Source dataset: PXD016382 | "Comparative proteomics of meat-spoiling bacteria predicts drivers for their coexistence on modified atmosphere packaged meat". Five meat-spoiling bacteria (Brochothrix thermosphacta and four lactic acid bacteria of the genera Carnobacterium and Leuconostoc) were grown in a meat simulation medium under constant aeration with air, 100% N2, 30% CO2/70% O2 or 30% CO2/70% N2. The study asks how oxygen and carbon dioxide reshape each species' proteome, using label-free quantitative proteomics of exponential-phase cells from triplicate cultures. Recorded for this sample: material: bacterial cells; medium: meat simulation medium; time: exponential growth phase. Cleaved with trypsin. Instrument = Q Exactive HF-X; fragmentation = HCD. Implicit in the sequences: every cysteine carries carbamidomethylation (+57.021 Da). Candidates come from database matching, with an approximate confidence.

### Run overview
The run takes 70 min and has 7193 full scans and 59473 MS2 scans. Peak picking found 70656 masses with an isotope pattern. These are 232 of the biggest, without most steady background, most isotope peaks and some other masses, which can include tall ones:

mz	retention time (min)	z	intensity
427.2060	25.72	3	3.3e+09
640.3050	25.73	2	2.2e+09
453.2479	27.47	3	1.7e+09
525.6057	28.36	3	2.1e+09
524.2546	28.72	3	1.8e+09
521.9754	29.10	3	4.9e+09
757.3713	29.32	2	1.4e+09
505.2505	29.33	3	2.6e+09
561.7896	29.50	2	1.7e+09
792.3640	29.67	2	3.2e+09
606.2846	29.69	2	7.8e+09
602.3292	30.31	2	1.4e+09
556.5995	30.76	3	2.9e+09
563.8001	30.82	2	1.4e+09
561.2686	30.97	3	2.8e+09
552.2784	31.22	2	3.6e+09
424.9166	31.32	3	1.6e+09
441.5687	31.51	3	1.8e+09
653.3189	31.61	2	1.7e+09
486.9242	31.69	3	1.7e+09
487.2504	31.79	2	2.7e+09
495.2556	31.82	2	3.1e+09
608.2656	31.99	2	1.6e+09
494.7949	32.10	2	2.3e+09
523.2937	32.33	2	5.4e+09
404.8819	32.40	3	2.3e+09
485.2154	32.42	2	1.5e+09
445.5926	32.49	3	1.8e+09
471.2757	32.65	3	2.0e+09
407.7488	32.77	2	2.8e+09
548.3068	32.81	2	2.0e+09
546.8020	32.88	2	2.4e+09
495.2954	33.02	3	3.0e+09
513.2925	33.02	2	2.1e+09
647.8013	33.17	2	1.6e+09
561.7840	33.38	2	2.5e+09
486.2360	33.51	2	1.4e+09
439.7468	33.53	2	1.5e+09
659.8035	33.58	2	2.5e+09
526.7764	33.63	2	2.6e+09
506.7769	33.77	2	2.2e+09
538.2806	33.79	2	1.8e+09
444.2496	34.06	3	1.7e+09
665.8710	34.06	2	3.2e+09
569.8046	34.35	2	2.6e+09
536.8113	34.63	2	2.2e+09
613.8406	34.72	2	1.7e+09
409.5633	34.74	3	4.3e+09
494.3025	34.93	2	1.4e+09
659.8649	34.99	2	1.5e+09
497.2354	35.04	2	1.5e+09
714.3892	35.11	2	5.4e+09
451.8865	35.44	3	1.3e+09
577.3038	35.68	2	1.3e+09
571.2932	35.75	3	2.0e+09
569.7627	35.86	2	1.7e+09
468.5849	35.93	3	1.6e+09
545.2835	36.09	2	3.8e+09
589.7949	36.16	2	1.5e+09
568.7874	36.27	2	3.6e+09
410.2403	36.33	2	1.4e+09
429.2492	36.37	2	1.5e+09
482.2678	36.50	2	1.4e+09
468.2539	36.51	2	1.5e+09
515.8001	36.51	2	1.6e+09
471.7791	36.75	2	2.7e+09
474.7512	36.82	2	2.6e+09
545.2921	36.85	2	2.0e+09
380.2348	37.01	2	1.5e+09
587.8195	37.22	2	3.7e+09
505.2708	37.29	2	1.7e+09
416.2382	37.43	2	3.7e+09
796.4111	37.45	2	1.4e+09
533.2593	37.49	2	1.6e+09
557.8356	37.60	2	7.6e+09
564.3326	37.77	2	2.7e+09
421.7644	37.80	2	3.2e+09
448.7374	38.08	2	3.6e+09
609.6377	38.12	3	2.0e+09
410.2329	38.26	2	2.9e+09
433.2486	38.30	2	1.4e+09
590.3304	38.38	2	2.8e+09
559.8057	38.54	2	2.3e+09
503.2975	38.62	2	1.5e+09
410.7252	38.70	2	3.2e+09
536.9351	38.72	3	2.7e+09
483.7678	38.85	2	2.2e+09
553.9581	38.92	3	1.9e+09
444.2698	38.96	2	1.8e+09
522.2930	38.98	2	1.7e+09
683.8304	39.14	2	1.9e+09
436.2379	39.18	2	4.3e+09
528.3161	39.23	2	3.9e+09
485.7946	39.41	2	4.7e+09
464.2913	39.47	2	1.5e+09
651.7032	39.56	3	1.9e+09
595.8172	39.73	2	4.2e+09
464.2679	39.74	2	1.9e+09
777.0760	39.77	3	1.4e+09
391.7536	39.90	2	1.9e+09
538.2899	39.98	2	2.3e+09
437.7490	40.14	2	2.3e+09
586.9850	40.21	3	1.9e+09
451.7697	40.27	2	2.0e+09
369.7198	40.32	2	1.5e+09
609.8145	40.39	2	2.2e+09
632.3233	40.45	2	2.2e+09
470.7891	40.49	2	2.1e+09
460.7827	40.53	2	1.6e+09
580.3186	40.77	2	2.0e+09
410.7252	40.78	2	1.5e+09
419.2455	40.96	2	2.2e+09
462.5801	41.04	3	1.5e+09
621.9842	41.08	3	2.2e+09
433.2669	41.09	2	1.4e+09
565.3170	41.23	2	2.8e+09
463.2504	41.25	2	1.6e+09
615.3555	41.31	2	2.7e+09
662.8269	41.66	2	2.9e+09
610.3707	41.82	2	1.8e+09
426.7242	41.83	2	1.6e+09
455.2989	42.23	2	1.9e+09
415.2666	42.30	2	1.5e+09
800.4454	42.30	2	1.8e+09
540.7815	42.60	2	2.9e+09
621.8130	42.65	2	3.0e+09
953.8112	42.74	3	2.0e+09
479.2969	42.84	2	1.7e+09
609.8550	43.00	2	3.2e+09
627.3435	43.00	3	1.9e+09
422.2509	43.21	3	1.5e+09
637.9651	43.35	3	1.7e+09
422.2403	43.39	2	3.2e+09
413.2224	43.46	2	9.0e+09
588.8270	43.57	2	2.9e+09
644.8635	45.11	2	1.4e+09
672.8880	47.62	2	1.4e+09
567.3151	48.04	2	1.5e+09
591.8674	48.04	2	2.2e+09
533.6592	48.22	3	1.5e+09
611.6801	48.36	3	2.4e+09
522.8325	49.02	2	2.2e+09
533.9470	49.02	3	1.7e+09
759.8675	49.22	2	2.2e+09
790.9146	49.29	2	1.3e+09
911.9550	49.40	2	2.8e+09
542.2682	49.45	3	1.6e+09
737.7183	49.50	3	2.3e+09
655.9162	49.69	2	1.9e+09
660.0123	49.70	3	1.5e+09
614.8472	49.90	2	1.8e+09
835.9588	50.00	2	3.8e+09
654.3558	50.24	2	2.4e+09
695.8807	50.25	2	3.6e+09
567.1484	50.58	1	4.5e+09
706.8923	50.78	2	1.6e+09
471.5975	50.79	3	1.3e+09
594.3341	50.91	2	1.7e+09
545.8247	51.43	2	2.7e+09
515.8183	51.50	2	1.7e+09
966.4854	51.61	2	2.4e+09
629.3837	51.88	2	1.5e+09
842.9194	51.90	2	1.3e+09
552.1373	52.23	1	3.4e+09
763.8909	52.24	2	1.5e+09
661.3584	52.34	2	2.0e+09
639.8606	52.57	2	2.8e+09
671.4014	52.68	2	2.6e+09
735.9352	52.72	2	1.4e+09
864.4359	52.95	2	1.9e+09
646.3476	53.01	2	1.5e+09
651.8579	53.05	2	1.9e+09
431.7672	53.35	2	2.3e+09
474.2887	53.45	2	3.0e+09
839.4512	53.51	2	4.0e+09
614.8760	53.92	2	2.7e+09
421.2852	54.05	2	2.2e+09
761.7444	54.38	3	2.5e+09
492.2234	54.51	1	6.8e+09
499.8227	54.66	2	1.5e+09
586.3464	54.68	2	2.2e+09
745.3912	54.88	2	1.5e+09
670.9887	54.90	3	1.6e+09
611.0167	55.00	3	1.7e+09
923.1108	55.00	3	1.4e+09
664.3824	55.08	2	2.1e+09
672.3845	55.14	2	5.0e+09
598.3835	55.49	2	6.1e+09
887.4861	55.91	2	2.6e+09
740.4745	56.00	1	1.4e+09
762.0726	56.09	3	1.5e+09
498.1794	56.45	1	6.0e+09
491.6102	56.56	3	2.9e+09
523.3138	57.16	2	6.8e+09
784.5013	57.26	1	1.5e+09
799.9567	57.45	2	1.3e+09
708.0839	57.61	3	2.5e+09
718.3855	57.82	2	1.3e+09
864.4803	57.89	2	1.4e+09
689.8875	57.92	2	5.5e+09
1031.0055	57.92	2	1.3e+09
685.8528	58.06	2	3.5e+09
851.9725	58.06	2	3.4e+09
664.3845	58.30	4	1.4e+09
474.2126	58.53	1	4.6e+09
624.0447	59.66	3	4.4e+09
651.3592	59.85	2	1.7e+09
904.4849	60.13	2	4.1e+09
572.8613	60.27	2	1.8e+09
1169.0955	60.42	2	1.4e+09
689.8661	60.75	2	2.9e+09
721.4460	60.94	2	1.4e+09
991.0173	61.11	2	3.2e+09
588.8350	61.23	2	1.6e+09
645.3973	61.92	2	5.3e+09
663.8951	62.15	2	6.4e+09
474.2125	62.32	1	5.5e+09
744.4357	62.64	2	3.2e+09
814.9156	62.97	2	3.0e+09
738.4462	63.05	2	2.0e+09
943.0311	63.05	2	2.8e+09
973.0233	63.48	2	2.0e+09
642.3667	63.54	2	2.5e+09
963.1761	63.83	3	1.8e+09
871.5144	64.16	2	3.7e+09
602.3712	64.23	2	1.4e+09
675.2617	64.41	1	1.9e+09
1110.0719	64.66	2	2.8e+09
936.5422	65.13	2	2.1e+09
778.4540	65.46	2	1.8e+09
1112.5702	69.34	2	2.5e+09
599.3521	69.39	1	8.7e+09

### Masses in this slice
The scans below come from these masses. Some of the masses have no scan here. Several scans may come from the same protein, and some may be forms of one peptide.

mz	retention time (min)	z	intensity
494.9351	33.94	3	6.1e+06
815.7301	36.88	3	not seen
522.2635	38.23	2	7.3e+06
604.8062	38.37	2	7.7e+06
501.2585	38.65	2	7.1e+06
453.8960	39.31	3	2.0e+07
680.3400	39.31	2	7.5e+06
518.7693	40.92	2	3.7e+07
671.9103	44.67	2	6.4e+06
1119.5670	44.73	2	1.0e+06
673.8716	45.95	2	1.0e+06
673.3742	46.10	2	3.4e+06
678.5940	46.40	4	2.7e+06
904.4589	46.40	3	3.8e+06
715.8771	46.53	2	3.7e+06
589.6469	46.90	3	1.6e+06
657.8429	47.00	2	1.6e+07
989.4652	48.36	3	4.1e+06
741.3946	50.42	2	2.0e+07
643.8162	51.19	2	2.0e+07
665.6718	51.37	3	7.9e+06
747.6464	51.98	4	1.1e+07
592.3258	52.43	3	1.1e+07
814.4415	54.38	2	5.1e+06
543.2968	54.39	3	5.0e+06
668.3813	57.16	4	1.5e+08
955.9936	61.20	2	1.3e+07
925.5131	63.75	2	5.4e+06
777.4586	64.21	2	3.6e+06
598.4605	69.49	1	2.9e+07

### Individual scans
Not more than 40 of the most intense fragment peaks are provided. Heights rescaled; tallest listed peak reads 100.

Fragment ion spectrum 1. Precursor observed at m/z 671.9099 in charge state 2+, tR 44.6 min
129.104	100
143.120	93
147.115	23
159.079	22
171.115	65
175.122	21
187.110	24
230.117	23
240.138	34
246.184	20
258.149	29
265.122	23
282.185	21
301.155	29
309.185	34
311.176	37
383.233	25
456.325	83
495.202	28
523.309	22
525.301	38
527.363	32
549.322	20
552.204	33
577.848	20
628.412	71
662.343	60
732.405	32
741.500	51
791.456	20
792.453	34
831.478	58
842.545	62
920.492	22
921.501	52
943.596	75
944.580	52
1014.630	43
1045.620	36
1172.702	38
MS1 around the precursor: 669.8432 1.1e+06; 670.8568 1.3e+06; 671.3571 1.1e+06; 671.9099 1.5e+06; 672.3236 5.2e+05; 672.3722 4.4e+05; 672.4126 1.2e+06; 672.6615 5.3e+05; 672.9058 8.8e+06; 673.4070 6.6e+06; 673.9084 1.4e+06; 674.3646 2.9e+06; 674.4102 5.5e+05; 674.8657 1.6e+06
Hits:
* AVSAATTITAPIVK - 0.99
Protein: WxL domain-containing protein (MX635_13045, A0AAW8RGL7)
Labelled peaks:
129.104: y1-H2O
143.120: a2
147.115: y1
159.079: int. SA
171.115: b2
187.110: int. VS
230.117: int. SAA
240.138: b3-H2O
246.184: y2
258.149: b3
282.185: int. API
311.176: b4-H2O
383.233: int. ITAP
456.325: y4
527.363: y5
577.848: y12-H2O++
628.412: y6
741.500: y7
842.545: y8
943.596: y9
1014.630: y10
1172.702: y12

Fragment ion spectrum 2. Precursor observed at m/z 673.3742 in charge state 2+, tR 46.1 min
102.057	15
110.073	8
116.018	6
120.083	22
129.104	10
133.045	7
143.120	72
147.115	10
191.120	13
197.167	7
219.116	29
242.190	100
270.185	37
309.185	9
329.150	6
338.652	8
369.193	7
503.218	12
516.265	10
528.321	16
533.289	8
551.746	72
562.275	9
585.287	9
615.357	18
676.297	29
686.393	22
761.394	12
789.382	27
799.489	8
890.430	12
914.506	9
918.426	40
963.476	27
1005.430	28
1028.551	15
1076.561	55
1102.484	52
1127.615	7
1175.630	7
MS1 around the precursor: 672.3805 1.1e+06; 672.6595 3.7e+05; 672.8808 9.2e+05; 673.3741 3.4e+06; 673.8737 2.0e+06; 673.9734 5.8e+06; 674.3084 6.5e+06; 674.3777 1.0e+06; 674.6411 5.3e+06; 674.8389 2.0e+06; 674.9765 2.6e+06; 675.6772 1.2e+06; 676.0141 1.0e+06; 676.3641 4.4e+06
Hits:
* FAVNDLASPVNAK - 0.90
Protein: Heme uptake protein IsdC (isdC, A0AAW8RCH6)
Labelled peaks:
120.083: Imm-F
129.104: y1-H2O
147.115: y1
191.120: a2
219.116: b2
528.321: y5
615.357: y6
686.393: y7
914.506: y9
1028.551: y10
1127.615: y11

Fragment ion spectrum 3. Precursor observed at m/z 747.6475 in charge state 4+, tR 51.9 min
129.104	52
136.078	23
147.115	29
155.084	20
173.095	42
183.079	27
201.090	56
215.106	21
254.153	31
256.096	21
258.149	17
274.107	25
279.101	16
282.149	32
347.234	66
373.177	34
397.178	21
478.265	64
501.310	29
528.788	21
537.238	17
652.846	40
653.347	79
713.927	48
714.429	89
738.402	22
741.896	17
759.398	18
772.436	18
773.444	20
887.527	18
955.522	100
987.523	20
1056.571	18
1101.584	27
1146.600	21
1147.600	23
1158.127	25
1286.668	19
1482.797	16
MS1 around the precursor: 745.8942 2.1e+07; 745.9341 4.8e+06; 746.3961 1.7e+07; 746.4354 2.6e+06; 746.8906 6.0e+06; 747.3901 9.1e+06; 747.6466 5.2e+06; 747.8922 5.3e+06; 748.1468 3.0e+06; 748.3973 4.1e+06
Hits:
* EAVDSAVIDIAEKYPVTETPVEEPEKK selected as M+1 - 0.90
Protein: DUF1694 domain-containing protein (CKN69_11975, A0A7Z8CY74)
Labelled peaks:
129.104: y1-H2O
136.078: Imm-Y
147.115: y1
173.095: a2
183.079: b2-H2O
201.090: b2
215.106: int. VD
256.096: int. DSA-H2O
258.149: int. EK
274.107: int. DSA
282.149: b3-H2O
373.177: int. AVDS
397.178: b4-H2O
478.265: y8++
501.310: y4
528.788: y9++
741.896: y13++
759.398: y6
955.522: y8
987.523: y17++
1056.571: y9
1101.584: y19++
1158.127: y20++
1286.668: y11
1482.797: y13

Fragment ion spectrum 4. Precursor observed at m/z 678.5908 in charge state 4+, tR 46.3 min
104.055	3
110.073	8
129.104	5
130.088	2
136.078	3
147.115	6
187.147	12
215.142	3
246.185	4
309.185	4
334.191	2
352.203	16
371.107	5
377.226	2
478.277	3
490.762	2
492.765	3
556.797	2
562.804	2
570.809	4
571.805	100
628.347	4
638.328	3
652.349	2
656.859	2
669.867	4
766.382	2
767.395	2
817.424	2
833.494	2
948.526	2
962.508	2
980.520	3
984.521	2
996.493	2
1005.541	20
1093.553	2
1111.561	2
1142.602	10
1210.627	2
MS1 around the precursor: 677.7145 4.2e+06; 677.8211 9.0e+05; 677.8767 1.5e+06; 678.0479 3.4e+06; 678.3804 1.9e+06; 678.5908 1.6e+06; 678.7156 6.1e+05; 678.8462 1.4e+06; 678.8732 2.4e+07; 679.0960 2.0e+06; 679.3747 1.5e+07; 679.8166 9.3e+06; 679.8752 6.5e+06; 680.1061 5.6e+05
Hits:
* SEKDVQDYLTSGLYGAPQTKPEER - 0.60
Protein: DUF1694 domain-containing protein (CKN69_11975, A0A7Z8CY74), if the peptide is right
Labelled peaks:
136.078: Imm-Y
492.765: y8++
556.797: y10++
638.328: y11++
817.424: y15++
984.521: y8
Apparently also in the isolation window: TIHGDEILTMVK/2 at m/z 678.87, with y1 147.115, b2 215.142, y2 246.185, b3 352.203, y3 377.226, y4 478.277, b7 766.382, y7 833.494, y8 948.526, b9 980.520, y9 1005.541, b10 1111.561, y10 1142.602, b11 1210.627

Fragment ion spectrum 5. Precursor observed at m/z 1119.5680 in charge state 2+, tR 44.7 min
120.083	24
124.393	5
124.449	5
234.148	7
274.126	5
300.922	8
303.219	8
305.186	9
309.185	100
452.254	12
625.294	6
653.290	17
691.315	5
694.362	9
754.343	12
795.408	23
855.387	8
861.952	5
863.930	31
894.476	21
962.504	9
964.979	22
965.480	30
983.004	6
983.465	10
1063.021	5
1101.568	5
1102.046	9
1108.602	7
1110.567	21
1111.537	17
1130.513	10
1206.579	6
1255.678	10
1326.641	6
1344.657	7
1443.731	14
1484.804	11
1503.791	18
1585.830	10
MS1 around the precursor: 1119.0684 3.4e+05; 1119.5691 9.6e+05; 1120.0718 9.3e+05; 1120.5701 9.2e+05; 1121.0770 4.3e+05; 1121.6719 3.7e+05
Hits:
* LCNQHTTQFTIVTNQFASK - 0.99
Protein: DUF1694 domain-containing protein (CKN69_11975, A0A7Z8CY74)
Labelled peaks:
120.083: Imm-F
234.148: y2
274.126: b2
305.186: y3
452.254: y4
625.294: a5
653.290: b5
694.362: y6
754.343: b6
795.408: y7
855.387: b7
861.952: y15++
894.476: y8
983.004: y17++
1063.021: y18++
1108.602: y10
1110.567: precursor-H2O++
1130.513: b9
1255.678: y11
1326.641: b11-H2O
1344.657: b11
1443.731: b12
1484.804: y13
1585.830: y14

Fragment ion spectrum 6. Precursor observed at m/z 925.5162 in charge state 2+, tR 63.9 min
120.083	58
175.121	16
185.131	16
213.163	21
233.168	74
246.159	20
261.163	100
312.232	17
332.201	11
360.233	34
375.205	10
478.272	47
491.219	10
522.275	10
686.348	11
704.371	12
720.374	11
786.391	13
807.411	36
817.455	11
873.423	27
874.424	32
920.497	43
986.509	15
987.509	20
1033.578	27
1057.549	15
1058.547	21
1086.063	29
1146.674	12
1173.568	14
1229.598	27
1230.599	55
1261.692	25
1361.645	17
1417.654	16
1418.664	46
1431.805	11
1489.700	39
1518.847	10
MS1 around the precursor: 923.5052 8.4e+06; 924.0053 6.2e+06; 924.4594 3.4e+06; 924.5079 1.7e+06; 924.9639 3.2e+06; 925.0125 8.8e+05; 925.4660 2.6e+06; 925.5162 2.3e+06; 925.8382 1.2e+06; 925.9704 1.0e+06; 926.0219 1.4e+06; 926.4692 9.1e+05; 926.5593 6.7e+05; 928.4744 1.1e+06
Hits:
* LAFSGIDLIISNQPFSK - 0.99
Protein: DeoR family transcriptional regulator (CKN69_10340, A0A7Z8CX80)
Labelled peaks:
120.083: Imm-F
185.131: b2
332.201: b3
478.272: y4
704.371: b7
720.374: y6
807.411: y7
817.455: b8
920.497: y8
1033.578: y9
1146.674: y10
1261.692: y11
1431.805: y13
1518.847: y14
Apparently also in the isolation window: FLVAGMGDALSTYFEAR/2 at m/z 924.46, with y1 175.121, y2 246.159, b2 261.163, b3 360.233, y3 375.205, y4 522.275, y6 786.391, y7 873.423, y8 986.509, y9 1057.549, y11 1229.598, y13 1417.654

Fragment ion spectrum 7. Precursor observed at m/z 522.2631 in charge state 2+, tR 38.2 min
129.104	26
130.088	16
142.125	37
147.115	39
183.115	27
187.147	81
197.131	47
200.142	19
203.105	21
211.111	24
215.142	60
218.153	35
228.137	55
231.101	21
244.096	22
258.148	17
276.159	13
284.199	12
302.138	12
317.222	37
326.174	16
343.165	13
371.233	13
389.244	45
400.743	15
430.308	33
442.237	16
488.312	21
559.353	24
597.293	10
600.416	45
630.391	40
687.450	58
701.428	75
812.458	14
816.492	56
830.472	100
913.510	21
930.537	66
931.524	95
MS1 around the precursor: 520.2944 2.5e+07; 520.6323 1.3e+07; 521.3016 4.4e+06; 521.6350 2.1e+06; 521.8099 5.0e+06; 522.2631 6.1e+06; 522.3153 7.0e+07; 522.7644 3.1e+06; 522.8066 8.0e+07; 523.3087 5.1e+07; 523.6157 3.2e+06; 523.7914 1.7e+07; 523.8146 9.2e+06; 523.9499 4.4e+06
Hits:
* QLDYDYVK - 0.60
Protein: 3-oxoacyl-ACP reductase (CKN69_03225, A0A7Z8D0P8), if the peptide is right
Labelled peaks:
129.104: y1-H2O
130.088: y1-NH3
147.115: y1

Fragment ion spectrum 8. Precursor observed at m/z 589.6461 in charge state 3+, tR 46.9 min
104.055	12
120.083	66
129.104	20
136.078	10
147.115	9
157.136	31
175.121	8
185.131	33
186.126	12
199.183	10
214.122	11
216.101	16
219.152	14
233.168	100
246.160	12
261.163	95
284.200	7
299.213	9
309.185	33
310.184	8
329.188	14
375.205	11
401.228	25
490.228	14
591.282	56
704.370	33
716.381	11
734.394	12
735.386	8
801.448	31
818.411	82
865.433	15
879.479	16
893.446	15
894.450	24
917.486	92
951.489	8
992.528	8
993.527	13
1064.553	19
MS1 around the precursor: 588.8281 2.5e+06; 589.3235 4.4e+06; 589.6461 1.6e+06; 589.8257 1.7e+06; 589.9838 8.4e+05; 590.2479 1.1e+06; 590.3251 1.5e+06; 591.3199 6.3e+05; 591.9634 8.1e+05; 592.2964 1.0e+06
Hits:
* ERVYVSMTPEELVSK - 0.90
Protein: DUF1694 domain-containing protein (CKN69_11975, A0A7Z8CY74)
Labelled peaks:
104.055: Imm-M
129.104: y1-H2O
136.078: Imm-Y
147.115: y1
401.228: y7++
716.381: b6-H2O
734.394: b6
801.448: y7
865.433: b7

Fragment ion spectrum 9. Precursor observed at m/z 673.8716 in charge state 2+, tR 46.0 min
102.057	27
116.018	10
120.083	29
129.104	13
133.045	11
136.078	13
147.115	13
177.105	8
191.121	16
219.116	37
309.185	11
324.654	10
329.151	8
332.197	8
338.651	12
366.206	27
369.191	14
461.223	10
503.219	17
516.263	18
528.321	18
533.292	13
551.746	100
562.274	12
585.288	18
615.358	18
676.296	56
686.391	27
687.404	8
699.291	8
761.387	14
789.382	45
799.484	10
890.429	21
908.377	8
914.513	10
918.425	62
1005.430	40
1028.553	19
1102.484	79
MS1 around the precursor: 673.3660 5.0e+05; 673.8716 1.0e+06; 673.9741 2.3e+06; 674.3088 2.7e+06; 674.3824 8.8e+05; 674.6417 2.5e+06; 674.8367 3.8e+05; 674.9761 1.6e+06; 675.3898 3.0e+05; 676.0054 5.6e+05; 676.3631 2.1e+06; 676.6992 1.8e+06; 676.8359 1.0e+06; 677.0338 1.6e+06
Hits:
* FAVNDLASPVNAK selected as M+1 - 0.99
Protein: Heme uptake protein IsdC (isdC, A0AAW8RCH6)
Labelled peaks:
120.083: Imm-F
129.104: y1-H2O
147.115: y1
191.121: a2
219.116: b2
329.151: int. VND
332.197: y3
528.321: y5
615.358: y6
686.391: y7
799.484: y8
914.513: y9
1028.553: y10

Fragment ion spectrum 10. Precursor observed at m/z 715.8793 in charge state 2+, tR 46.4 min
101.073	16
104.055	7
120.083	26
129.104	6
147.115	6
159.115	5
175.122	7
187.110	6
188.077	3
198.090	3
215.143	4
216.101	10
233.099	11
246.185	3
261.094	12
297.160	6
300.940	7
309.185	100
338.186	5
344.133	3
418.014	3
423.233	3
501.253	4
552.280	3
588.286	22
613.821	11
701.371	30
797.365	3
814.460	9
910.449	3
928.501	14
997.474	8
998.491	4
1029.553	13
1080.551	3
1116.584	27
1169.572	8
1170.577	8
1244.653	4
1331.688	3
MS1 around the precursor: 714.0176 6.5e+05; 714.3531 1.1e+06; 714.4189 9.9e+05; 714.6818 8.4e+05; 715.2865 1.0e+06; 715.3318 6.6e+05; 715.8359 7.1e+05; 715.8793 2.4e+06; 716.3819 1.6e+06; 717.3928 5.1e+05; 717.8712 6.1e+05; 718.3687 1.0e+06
Hits:
* VSQSTNILSYYR - 0.99
Protein: Regulatory protein YycH domain-containing protein (CKN69_02780, A0A5F0MG99)
Labelled peaks:
101.073: Imm-Q
159.115: a2
175.122: y1
187.110: b2
297.160: b3-H2O
338.186: y2
501.253: y3
588.286: y4
613.821: y10-H2O++
701.371: y5
814.460: y6
928.501: y7
1029.553: y8
1116.584: y9
1244.653: y10
1331.688: y11

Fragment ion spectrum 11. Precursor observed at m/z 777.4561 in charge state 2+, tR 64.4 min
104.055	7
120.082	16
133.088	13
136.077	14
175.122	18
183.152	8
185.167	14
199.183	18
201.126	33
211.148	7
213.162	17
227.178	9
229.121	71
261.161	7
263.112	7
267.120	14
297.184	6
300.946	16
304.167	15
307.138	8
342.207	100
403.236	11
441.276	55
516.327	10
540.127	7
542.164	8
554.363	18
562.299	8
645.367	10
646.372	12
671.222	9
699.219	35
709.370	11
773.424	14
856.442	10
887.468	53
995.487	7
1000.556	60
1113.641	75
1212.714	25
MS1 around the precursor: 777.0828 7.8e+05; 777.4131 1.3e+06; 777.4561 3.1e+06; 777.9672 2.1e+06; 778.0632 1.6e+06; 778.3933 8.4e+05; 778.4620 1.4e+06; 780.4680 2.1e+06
Hits:
* DILVLLNQELVER - 0.99
Protein: DeoR family transcriptional regulator (CKN69_10340, A0A7Z8CX80)
Labelled peaks:
175.122: y1
185.167: int. LV-CO
199.183: int. IL-CO
201.126: a2
213.162: int. LV
227.178: int. IL
229.121: b2
304.167: y2
342.207: b3
403.236: y3
441.276: b4
554.363: b5
645.367: y5
773.424: y6
887.468: y7
1000.556: y8
1113.641: y9
1212.714: y10
Apparently also in the isolation window: QHLPGLPPDYLELFFATTNR/3 at m/z 777.08, with y5 562.299, b6 646.372, y6 709.370, y7 856.442

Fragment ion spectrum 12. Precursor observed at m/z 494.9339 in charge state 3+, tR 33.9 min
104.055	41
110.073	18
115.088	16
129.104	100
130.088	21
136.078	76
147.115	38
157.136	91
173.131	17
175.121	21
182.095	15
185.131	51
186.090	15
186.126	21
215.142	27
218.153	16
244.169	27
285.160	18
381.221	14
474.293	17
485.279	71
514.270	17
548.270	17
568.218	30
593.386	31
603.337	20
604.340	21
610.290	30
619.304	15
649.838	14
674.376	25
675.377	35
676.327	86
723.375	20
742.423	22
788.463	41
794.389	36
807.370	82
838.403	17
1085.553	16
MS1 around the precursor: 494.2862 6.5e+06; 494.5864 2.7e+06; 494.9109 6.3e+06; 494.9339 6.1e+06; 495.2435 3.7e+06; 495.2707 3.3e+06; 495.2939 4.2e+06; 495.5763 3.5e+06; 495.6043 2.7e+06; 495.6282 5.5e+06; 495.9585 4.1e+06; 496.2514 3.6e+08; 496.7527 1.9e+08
Hits:
* LANVYKNETFQR - 0.90
Protein: Regulatory protein YycH domain-containing protein (CKN69_02780, A0A5F0MG99)
Labelled peaks:
136.078: Imm-Y
157.136: a2
175.121: y1
185.131: b2
285.160: int. ANV
381.221: b4-NH3
649.838: y10++
794.389: y6
1085.553: y8

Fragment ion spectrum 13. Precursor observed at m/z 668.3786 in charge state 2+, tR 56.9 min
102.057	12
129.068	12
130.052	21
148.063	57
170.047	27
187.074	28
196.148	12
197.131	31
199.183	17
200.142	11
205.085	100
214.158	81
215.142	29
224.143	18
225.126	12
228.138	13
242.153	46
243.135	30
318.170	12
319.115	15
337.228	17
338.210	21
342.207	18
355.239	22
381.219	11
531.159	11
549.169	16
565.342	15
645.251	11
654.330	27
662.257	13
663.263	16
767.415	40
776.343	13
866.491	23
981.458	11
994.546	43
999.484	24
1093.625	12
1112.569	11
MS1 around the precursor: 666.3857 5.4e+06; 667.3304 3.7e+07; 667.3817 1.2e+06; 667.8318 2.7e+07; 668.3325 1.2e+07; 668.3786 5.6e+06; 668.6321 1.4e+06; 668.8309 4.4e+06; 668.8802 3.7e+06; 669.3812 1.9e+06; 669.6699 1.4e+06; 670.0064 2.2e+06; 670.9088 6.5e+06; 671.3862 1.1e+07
Hits:
* ELVGAVLSFTSGR - 0.90
Protein: WxL domain-containing protein (MX635_13045, A0AAW8RGL7)
Labelled peaks:
102.057: a1
215.142: a2
225.126: b2-H2O
228.138: int. VGA
243.135: b2
342.207: b3
381.219: b4-H2O
654.330: y6
767.415: y7
866.491: y8
994.546: y10
1093.625: y11

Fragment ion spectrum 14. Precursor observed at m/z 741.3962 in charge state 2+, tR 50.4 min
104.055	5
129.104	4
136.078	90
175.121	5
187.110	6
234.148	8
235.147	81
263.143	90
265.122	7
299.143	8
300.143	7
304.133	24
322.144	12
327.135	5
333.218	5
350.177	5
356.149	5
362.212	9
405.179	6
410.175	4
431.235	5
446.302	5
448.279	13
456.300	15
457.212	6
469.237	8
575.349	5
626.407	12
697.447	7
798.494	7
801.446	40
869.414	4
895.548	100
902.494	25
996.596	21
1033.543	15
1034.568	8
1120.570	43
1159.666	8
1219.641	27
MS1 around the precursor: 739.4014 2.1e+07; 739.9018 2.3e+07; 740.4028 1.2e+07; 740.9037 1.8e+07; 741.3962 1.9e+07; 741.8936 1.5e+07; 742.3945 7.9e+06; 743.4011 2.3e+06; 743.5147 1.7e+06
Hits:
* VYVSMTPEELVSK - 0.90
Protein: DUF1694 domain-containing protein (CKN69_11975, A0A7Z8CY74)
Labelled peaks:
104.055: Imm-M
129.104: y1-H2O
136.078: Imm-Y
187.110: int. VS
234.148: y2
235.147: a2
263.143: b2
333.218: y3
350.177: int. YVS
356.149: int. PEE
362.212: b3
431.235: b4-H2O
446.302: y4
469.237: int. PEEL
575.349: y5
801.446: y7
902.494: y8
1033.543: y9
1120.570: y10
1219.641: y11
Apparently also in the isolation window: ASYYTPTAGLPALR/2 at m/z 740.90, with y1 175.121, b3 322.144, y4 456.300, y6 626.407, y7 697.447, y8 798.494, y9 895.548, y10 996.596, y11 1159.666

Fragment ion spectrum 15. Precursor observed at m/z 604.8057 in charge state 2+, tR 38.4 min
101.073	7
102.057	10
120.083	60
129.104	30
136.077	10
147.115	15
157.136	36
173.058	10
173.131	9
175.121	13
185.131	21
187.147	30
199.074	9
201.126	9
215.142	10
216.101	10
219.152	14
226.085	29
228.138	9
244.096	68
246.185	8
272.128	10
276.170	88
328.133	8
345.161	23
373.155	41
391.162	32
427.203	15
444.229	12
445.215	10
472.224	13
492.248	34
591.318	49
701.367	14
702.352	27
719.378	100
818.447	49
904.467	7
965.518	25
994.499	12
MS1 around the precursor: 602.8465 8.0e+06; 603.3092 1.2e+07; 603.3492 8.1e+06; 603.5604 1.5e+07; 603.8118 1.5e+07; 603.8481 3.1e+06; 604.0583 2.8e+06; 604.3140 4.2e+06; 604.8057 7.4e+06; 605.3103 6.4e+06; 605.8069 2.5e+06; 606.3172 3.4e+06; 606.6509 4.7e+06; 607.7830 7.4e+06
Hits:
* ENFVQVTDTR - 0.99
Protein: WxL domain-containing protein (MX635_13045, A0AAW8RGL7)
Labelled peaks:
101.073: Imm-Q
102.057: a1
120.083: Imm-F
173.131: int. VT-CO
175.121: y1
201.126: int. VT
216.101: a2
226.085: b2-H2O
228.138: int. VQ
244.096: b2
276.170: y2
373.155: b3-H2O
391.162: b3
472.224: b4-H2O
492.248: y4
591.318: y5
701.367: y6-H2O
702.352: y6-NH3
719.378: y6
818.447: y7
965.518: y8

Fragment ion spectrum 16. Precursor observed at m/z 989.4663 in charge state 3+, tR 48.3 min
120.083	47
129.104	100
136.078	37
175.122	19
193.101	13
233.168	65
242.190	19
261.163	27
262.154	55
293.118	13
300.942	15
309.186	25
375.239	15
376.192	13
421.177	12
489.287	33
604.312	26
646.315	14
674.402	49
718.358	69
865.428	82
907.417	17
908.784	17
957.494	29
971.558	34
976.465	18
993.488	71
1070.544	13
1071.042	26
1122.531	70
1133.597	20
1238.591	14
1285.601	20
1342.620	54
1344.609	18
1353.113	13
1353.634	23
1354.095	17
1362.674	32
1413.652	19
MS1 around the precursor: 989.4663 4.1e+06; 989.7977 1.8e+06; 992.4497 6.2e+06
Hits:
* LFDDTSEVKESTAEAGYEQFNDNISR selected as M+1 - 0.99
Protein: Regulatory protein YycH domain-containing protein (CKN69_02780, A0A5F0MG99)
Labelled peaks:
120.083: Imm-F
136.078: Imm-Y
175.122: y1
233.168: a2
261.163: b2
262.154: y2
293.118: int. YE
375.239: y3
376.192: b3
421.177: int. YEQ
489.287: y4
604.312: y5
718.358: y6
865.428: y7
907.417: b8
976.465: y8-NH3
993.488: y8
1122.531: y9
1285.601: y10
1342.620: y11
1344.609: y24-NH3++
1353.113: y24++
1413.652: y12

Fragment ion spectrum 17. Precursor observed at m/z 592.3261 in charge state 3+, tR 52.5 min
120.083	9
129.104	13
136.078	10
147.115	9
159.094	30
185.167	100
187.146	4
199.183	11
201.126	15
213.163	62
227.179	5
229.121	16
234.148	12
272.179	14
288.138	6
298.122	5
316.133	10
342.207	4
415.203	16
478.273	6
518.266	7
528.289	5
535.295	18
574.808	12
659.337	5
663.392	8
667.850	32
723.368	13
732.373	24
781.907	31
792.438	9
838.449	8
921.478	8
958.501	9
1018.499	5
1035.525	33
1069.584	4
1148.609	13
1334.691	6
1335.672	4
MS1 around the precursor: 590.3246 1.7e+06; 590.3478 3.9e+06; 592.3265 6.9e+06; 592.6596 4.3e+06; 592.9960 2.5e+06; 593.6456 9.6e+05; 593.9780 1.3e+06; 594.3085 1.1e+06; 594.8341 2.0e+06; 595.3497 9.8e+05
Hits:
* VLVEWINEEKGPFSK - 0.99
Protein: Nucleoside triphosphate/diphosphate phosphatase (CKN69_02010, A0A2R7ZYY0)
Labelled peaks:
120.083: Imm-F
129.104: y1-H2O
147.115: y1
159.094: Imm-W
185.167: a2
201.126: int. VE-CO
213.163: b2
229.121: int. VE
234.148: y2
288.138: int. EW-CO
298.122: int. EW-H2O
316.133: int. EW
342.207: int. LVE
415.203: int. VEW
478.273: y4
518.266: y9++
528.289: int. LVEW
535.295: y5
574.808: y10++
659.337: y11-NH3++
663.392: y6
667.850: y11++
723.368: y12-H2O++
732.373: y12++
781.907: y13++
792.438: y7
838.449: y14++
921.478: y8
1018.499: y9-NH3
1035.525: y9
1148.609: y10
1334.691: y11

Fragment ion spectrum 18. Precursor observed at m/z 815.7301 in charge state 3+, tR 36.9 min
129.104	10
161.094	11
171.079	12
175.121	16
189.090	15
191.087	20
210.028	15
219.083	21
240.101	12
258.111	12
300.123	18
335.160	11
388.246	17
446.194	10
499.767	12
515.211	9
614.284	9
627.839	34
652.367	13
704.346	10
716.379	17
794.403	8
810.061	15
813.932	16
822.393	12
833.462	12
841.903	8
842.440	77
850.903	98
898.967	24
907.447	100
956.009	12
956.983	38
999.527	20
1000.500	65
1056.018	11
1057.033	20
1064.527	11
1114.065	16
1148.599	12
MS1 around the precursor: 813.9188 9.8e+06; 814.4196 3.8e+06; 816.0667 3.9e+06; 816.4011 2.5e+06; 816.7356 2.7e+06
Hits:
* TSEQSVIGCNDHTLVTEADGRR - 0.90
Protein: Nucleoside triphosphate/diphosphate phosphatase (CKN69_02010, A0A2R7ZYY0)
Labelled peaks:
161.094: a2
171.079: b2-H2O
175.121: y1
189.090: b2
240.101: int. EQ-H2O
258.111: int. EQ
300.123: b3-H2O
388.246: y3
446.194: b4
614.284: b6-H2O
627.839: y11++
810.061: precursor-NH3+++
822.393: y14++
841.903: y15-H2O++
850.903: y15++
907.447: y16++
956.983: y17++
999.527: y9-NH3
1000.500: y18++
1056.018: y19-NH3++
1064.527: y19++

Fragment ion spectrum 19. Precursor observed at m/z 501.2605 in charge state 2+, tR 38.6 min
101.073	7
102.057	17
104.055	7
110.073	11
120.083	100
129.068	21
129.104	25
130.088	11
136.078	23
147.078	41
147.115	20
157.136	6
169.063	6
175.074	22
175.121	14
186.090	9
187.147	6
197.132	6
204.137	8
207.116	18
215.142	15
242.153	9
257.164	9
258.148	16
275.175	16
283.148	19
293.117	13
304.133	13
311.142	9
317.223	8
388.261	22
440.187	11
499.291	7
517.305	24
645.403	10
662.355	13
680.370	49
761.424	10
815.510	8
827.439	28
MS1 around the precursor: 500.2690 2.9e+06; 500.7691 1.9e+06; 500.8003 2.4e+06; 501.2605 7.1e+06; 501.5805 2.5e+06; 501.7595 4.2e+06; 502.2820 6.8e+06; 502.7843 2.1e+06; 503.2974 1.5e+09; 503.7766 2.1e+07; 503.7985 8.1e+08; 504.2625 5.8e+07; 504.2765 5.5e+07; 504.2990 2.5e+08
Hits:
* SSFYELQK - 0.90
Protein: Regulatory protein YycH domain-containing protein (CKN69_02780, A0A5F0MG99)
Labelled peaks:
101.073: Imm-Q
102.057: Imm-E
120.083: Imm-F
129.104: y1-H2O
130.088: y1-NH3
136.078: Imm-Y
147.078: a2
147.115: y1
175.074: b2
242.153: int. LQ
257.164: y2-H2O
258.148: y2-NH3
275.175: y2
283.148: int. FY-CO
293.117: int. YE
304.133: b3-H2O
311.142: int. FY
388.261: y3
440.187: int. FYE
499.291: y4-H2O
517.305: y4
662.355: y5-H2O
680.370: y5
827.439: y6

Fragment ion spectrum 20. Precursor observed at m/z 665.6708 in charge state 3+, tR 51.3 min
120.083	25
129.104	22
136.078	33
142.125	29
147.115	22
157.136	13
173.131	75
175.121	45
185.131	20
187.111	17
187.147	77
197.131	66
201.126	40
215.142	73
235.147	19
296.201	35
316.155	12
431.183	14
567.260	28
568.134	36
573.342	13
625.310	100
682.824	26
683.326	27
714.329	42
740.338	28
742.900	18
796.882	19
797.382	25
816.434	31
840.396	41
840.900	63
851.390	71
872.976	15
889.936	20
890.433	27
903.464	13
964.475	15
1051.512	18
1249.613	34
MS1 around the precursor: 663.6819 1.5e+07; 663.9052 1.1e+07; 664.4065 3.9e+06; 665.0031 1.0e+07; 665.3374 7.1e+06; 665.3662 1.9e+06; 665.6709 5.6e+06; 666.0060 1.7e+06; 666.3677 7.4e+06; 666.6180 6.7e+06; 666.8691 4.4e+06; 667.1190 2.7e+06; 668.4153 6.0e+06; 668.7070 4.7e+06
Hits:
* ITVSLDDPTSIHFYNDR selected as M+2 - 0.99
Protein: Regulatory protein YycH domain-containing protein (CKN69_02780, A0A5F0MG99)
Labelled peaks:
120.083: Imm-F
136.078: Imm-Y
173.131: int. TV-CO
175.121: y1
187.111: int. VS
187.147: a2
197.131: b2-H2O
201.126: int. TV
215.142: b2
296.201: b3-H2O
316.155: int. SLD
431.183: int. SLDD
567.260: y4
625.310: y10++
682.824: y11++
683.326: y11++ M+1
714.329: y5
740.338: y12++
796.882: y13++
797.382: y13++ M+1
840.396: y14++
840.900: y14++ M+1
851.390: y6
889.936: y15++
890.433: y15++ M+1
964.475: y7
1051.512: y8
1249.613: y10

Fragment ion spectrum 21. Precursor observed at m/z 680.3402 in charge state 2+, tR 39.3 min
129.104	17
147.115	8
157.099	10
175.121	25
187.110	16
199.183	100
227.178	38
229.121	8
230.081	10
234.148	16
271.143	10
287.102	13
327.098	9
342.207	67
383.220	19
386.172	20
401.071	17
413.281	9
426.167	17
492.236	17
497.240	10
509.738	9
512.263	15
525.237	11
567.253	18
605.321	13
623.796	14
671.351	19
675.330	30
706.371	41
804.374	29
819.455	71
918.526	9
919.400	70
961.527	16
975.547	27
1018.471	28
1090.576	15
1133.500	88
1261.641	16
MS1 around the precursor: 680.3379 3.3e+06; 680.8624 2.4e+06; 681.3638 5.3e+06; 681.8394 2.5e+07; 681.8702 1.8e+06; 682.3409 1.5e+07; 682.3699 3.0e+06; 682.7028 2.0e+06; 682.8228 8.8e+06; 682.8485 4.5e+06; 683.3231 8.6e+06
Hits:
* LLDVDEYEAHR - 0.99
Protein: Nucleoside triphosphate/diphosphate phosphatase (CKN69_02010, A0A2R7ZYY0)
Labelled peaks:
175.121: y1
199.183: a2
227.178: b2
229.121: int. LD
342.207: b3
383.220: y3
509.738: y8++
512.263: y4
567.253: y9++
623.796: y10++
675.330: y5
804.374: y6
919.400: y7
1018.471: y8
1133.500: y9

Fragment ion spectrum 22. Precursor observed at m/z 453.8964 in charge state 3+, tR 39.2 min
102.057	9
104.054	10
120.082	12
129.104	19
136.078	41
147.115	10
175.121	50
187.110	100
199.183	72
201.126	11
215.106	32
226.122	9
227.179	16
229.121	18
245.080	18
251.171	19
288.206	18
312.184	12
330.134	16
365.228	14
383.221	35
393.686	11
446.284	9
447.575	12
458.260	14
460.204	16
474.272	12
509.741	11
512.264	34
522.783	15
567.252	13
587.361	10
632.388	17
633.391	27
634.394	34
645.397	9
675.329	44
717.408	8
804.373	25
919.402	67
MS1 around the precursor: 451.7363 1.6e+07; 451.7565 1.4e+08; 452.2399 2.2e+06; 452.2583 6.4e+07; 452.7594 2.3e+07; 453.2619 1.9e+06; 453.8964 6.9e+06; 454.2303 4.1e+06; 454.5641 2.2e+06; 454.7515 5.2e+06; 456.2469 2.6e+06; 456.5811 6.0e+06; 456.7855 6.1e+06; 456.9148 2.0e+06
Same neutral mass as scan 21, at another charge and at about the same time. Shared peaks include scan 21's y1, y3, y4, y5, y6, y7, y8++ and y9++.
Hits:
* LLDVDEYEAHR - 0.99
Protein: Nucleoside triphosphate/diphosphate phosphatase (CKN69_02010, A0A2R7ZYY0)
Labelled peaks:
102.057: Imm-E
136.078: Imm-Y
175.121: y1
187.110: int. DV-CO
199.183: a2
201.126: int. LD-CO
215.106: int. DV
227.179: b2
229.121: int. LD
245.080: int. DE
312.184: y2
330.134: int. DVD
383.221: y3
393.686: y6-H2O++
460.204: y7++
509.741: y8++
512.264: y4
567.252: y9++
675.329: y5
804.373: y6
919.402: y7

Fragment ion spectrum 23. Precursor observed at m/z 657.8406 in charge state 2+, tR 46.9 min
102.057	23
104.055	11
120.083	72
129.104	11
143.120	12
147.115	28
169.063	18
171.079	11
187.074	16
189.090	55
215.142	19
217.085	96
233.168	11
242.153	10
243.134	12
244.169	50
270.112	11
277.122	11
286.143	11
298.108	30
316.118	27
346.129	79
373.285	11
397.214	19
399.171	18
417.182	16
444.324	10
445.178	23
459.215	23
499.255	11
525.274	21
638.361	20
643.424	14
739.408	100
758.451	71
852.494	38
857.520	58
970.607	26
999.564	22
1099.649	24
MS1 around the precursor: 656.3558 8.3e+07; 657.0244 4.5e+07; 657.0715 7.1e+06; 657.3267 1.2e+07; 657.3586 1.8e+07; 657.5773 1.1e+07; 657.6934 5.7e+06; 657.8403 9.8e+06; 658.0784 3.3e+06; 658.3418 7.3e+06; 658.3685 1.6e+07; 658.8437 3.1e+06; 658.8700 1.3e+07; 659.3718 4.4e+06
Hits:
* EGEFITIQSYK - 0.99
Protein: Nucleoside triphosphate/diphosphate phosphatase (CKN69_02010, A0A2R7ZYY0)
Labelled peaks:
102.057: a1
120.083: Imm-F
129.104: y1-H2O
147.115: y1
169.063: b2-H2O
187.074: b2
298.108: b3-H2O
316.118: b3
397.214: y3
445.178: b4-H2O
525.274: y4
638.361: y5
739.408: y6
852.494: y7
999.564: y8

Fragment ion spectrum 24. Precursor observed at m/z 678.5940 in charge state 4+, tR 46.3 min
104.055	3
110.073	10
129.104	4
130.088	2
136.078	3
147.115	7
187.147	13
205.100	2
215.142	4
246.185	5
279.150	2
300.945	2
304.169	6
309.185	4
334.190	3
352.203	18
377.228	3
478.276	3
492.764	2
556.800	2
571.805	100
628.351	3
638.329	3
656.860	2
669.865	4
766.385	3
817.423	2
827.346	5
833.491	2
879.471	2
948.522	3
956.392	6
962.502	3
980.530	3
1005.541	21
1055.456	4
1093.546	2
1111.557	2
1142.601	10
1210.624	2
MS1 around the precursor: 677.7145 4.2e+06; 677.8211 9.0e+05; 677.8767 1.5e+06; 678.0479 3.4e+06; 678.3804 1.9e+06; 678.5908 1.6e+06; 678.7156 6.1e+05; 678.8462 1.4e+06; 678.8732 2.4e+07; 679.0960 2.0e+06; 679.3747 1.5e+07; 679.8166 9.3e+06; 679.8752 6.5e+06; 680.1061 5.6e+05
Hits:
* SEKDVQDYLTSGLYGAPQTKPEER - 0.60
Protein: DUF1694 domain-containing protein (CKN69_11975, A0A7Z8CY74), if the peptide is right
Labelled peaks:
136.078: Imm-Y
492.764: y8++
638.329: y11++
817.423: y15++

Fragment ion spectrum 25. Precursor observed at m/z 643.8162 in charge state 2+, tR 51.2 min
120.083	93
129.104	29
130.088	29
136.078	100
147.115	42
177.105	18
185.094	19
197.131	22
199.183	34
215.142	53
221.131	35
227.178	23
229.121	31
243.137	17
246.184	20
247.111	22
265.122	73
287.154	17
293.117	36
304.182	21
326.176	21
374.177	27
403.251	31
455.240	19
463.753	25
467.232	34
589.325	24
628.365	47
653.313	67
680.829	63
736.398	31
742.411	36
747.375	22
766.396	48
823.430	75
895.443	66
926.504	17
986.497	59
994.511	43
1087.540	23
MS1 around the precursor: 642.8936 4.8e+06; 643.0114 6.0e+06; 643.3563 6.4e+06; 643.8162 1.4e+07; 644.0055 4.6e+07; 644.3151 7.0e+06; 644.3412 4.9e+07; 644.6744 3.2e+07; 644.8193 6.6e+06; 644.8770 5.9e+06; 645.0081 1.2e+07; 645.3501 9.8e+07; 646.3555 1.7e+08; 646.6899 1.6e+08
Hits:
* EYVELWYER - 0.99
Protein: Nucleoside triphosphate/diphosphate phosphatase (CKN69_02010, A0A2R7ZYY0)
Labelled peaks:
136.078: Imm-Y
265.122: a2
293.117: b2
374.177: b3-H2O
467.232: y3
653.313: y4
766.396: y5
895.443: y6
994.511: y7
Apparently also in the isolation window: FRVPQNTTYSFDDLVK/3 at m/z 644.01, with y1 147.115, y2 246.184, b2 304.182, b3 403.251, y5 589.325, b5 628.365, y6 736.398, b6 742.411, y7 823.430, y8 986.497, y9 1087.540

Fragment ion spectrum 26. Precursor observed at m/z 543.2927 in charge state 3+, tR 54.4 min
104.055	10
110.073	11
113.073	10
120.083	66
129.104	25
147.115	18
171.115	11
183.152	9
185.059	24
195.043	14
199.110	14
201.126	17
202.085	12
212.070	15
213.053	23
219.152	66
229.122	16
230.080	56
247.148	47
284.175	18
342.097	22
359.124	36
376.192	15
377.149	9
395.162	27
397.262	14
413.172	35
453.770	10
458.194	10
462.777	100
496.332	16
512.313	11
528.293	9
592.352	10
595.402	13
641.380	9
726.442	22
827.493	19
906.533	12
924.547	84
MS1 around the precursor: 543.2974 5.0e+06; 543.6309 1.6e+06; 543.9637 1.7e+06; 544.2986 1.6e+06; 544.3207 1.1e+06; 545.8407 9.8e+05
Hits:
* DNEVFVPTMVVLHK - 0.90
Protein: Regulatory protein YycH domain-containing protein (CKN69_02780, A0A5F0MG99)
Labelled peaks:
104.055: Imm-M
110.073: Imm-H
120.083: Imm-F
129.104: y1-H2O
147.115: y1
171.115: int. PT-CO
199.110: int. PT
201.126: int. EV-CO
202.085: a2
212.070: b2-H2O
213.053: b2-NH3
219.152: int. VF-CO
229.122: int. EV
230.080: b2
247.148: int. VF
284.175: y2
342.097: b3-NH3
359.124: b3
376.192: int. EVF
397.262: y3
453.770: y8-H2O++
458.194: b4
462.777: y8++
496.332: y4
512.313: y9++
528.293: int. PTMVV
595.402: y5
641.380: int. PTMVVL
726.442: y6
827.493: y7
906.533: y8-H2O
924.547: y8

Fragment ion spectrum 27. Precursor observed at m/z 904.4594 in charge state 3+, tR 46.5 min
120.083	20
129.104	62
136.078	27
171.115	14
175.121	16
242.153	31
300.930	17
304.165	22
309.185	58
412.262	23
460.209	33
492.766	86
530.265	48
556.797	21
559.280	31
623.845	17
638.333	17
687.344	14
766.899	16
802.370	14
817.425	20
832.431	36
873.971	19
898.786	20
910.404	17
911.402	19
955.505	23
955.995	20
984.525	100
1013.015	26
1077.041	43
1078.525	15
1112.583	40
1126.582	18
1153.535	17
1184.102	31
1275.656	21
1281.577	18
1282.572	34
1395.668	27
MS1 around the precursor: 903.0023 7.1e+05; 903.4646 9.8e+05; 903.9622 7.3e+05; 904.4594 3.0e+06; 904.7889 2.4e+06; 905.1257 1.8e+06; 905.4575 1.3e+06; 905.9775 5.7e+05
Hits:
* SEKDVQDYLTSGLYGAPQTKPEER - 0.99
Protein: DUF1694 domain-containing protein (CKN69_11975, A0A7Z8CY74)
Labelled peaks:
136.078: Imm-Y
171.115: int. GL
175.121: y1
304.165: y2
460.209: b4
492.766: y8++
530.265: y4
556.797: y10++
559.280: b5
638.333: y11++
687.344: b6
766.899: y14++
802.370: b7
817.425: y15++
832.431: y22+++
873.971: y16++
898.786: precursor-NH3+++
955.505: y17++
984.525: y8
1013.015: y18++
1077.041: y19++
1078.525: b9
1112.583: y10
1126.582: y20++
1184.102: y21++
1275.656: y11

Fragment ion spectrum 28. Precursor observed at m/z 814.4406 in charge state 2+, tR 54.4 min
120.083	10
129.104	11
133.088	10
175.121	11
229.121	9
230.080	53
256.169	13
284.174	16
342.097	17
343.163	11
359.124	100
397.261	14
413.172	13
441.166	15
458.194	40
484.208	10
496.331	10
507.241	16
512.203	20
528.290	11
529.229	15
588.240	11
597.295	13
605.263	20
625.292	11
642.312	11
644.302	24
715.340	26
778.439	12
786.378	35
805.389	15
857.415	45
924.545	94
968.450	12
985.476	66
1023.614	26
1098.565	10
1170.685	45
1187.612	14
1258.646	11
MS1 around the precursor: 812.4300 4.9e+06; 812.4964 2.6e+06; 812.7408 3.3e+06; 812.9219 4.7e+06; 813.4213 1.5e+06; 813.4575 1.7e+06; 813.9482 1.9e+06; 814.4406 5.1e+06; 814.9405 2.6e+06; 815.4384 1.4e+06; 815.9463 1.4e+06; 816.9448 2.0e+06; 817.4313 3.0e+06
Same neutral mass as scan 26, at another charge and at about the same time. Shared peaks include that scan's b2, b3, b4, y2, y3, y4 and y8.
Hits:
* DNEVFVPTMVVLHK - 0.99
Protein: Regulatory protein YycH domain-containing protein (CKN69_02780, A0A5F0MG99)
Labelled peaks:
120.083: Imm-F
129.104: y1-H2O
229.121: int. EV
230.080: b2
284.174: y2
342.097: b3-NH3
343.163: int. NEV
359.124: b3
397.261: y3
441.166: b4-NH3
458.194: b4
496.331: y4
528.290: int. PTMVV
588.240: b5-NH3
605.263: b5
924.545: y8
1023.614: y9
1170.685: y10

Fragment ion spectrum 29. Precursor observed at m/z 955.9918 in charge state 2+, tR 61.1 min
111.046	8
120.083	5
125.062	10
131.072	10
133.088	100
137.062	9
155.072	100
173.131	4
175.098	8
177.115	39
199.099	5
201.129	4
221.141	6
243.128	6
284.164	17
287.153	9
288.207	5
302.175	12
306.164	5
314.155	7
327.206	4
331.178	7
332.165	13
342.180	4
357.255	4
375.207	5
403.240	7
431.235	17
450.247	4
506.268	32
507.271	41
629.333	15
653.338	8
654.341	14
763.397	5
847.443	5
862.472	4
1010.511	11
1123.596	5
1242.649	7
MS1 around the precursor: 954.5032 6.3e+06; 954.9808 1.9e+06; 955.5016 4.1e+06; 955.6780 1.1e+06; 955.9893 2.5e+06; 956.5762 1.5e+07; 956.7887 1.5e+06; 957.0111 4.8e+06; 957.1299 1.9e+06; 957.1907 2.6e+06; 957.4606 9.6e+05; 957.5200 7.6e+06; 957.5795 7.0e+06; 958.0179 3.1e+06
Hits: not identified

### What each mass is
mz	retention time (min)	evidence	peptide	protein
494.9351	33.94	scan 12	LANVYKNETFQR	Regulatory protein YycH domain-containing protein (A0A5F0MG99)
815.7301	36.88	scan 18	TSEQSVIGCNDHTLVTEADGRR	Nucleoside triphosphate/diphosphate phosphatase (A0A2R7ZYY0)
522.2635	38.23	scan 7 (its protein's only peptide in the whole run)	QLDYDYVK (uncertain)	3-oxoacyl-ACP reductase (A0A7Z8D0P8), if the peptide is right (rests on one peptide)
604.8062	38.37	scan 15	ENFVQVTDTR	WxL domain-containing protein (A0AAW8RGL7)
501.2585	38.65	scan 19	SSFYELQK	Regulatory protein YycH domain-containing protein (A0A5F0MG99)
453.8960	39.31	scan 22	LLDVDEYEAHR	Nucleoside triphosphate/diphosphate phosphatase (A0A2R7ZYY0)
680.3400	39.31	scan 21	LLDVDEYEAHR	Nucleoside triphosphate/diphosphate phosphatase (A0A2R7ZYY0)
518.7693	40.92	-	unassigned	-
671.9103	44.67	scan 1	AVSAATTITAPIVK	WxL domain-containing protein (A0AAW8RGL7)
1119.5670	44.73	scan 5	LCNQHTTQFTIVTNQFASK	DUF1694 domain-containing protein (A0A7Z8CY74)
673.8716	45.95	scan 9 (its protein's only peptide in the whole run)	FAVNDLASPVNAK selected as M+1	isdC (rests on one peptide)
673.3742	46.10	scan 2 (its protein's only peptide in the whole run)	FAVNDLASPVNAK	isdC (rests on one peptide)
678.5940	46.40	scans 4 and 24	SEKDVQDYLTSGLYGAPQTKPEER (uncertain)	DUF1694 domain-containing protein (A0A7Z8CY74), if the peptide is right
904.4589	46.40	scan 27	SEKDVQDYLTSGLYGAPQTKPEER	DUF1694 domain-containing protein (A0A7Z8CY74)
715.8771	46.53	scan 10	VSQSTNILSYYR	Regulatory protein YycH domain-containing protein (A0A5F0MG99)
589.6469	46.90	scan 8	ERVYVSMTPEELVSK	DUF1694 domain-containing protein (A0A7Z8CY74)
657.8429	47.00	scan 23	EGEFITIQSYK	Nucleoside triphosphate/diphosphate phosphatase (A0A2R7ZYY0)
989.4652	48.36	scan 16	LFDDTSEVKESTAEAGYEQFNDNISR selected as M+1	Regulatory protein YycH domain-containing protein (A0A5F0MG99)
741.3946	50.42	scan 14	VYVSMTPEELVSK	DUF1694 domain-containing protein (A0A7Z8CY74)
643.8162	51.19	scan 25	EYVELWYER	Nucleoside triphosphate/diphosphate phosphatase (A0A2R7ZYY0)
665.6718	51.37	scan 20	ITVSLDDPTSIHFYNDR selected as M+2	Regulatory protein YycH domain-containing protein (A0A5F0MG99)
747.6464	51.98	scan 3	EAVDSAVIDIAEKYPVTETPVEEPEKK selected as M+1	DUF1694 domain-containing protein (A0A7Z8CY74)
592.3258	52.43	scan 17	VLVEWINEEKGPFSK	Nucleoside triphosphate/diphosphate phosphatase (A0A2R7ZYY0)
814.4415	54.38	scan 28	DNEVFVPTMVVLHK	Regulatory protein YycH domain-containing protein (A0A5F0MG99)
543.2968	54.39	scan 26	DNEVFVPTMVVLHK	Regulatory protein YycH domain-containing protein (A0A5F0MG99)
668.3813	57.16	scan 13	ELVGAVLSFTSGR	WxL domain-containing protein (A0AAW8RGL7)
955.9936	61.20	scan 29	unassigned	-
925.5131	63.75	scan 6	LAFSGIDLIISNQPFSK	DeoR family transcriptional regulator (A0A7Z8CX80)
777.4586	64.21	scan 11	DILVLLNQELVER	DeoR family transcriptional regulator (A0A7Z8CX80)
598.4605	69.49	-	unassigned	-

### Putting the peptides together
- Scans 1, 13 and 15: 3 peptides of WxL domain-containing protein (MX635_13045, A0AAW8RGL7). These scans cover residues 112-121 and 146-172 of its 255 residues.
- Scans 3, 5, 8, 14 and 27: 5 peptides of DUF1694 domain-containing protein (CKN69_11975, A0A7Z8CY74). These scans cover residues 2-25, 34-48, 83-101 and 112-138 of its 146 residues. Scans 4 and 24 may belong here too.
- Scans 6 and 11: 2 peptides of DeoR family transcriptional regulator (CKN69_10340, A0A7Z8CX80). These scans cover residues 39-51 and 219-235 of its 253 residues.
- Scans 10, 12, 16, 19, 20, 26 and 28: 6 peptides of Regulatory protein YycH domain-containing protein (CKN69_02780, A0A5F0MG99). These scans cover residues 54-67, 136-164, 233-258, 261-272 and 288-295 of its 445 residues.
- Scans 17, 18, 21, 22, 23 and 25: 5 peptides of Nucleoside triphosphate/diphosphate phosphatase (CKN69_02010, A0A2R7ZYY0). These scans cover residues 6-16, 33-54, 118-128 and 147-170 of its 177 residues.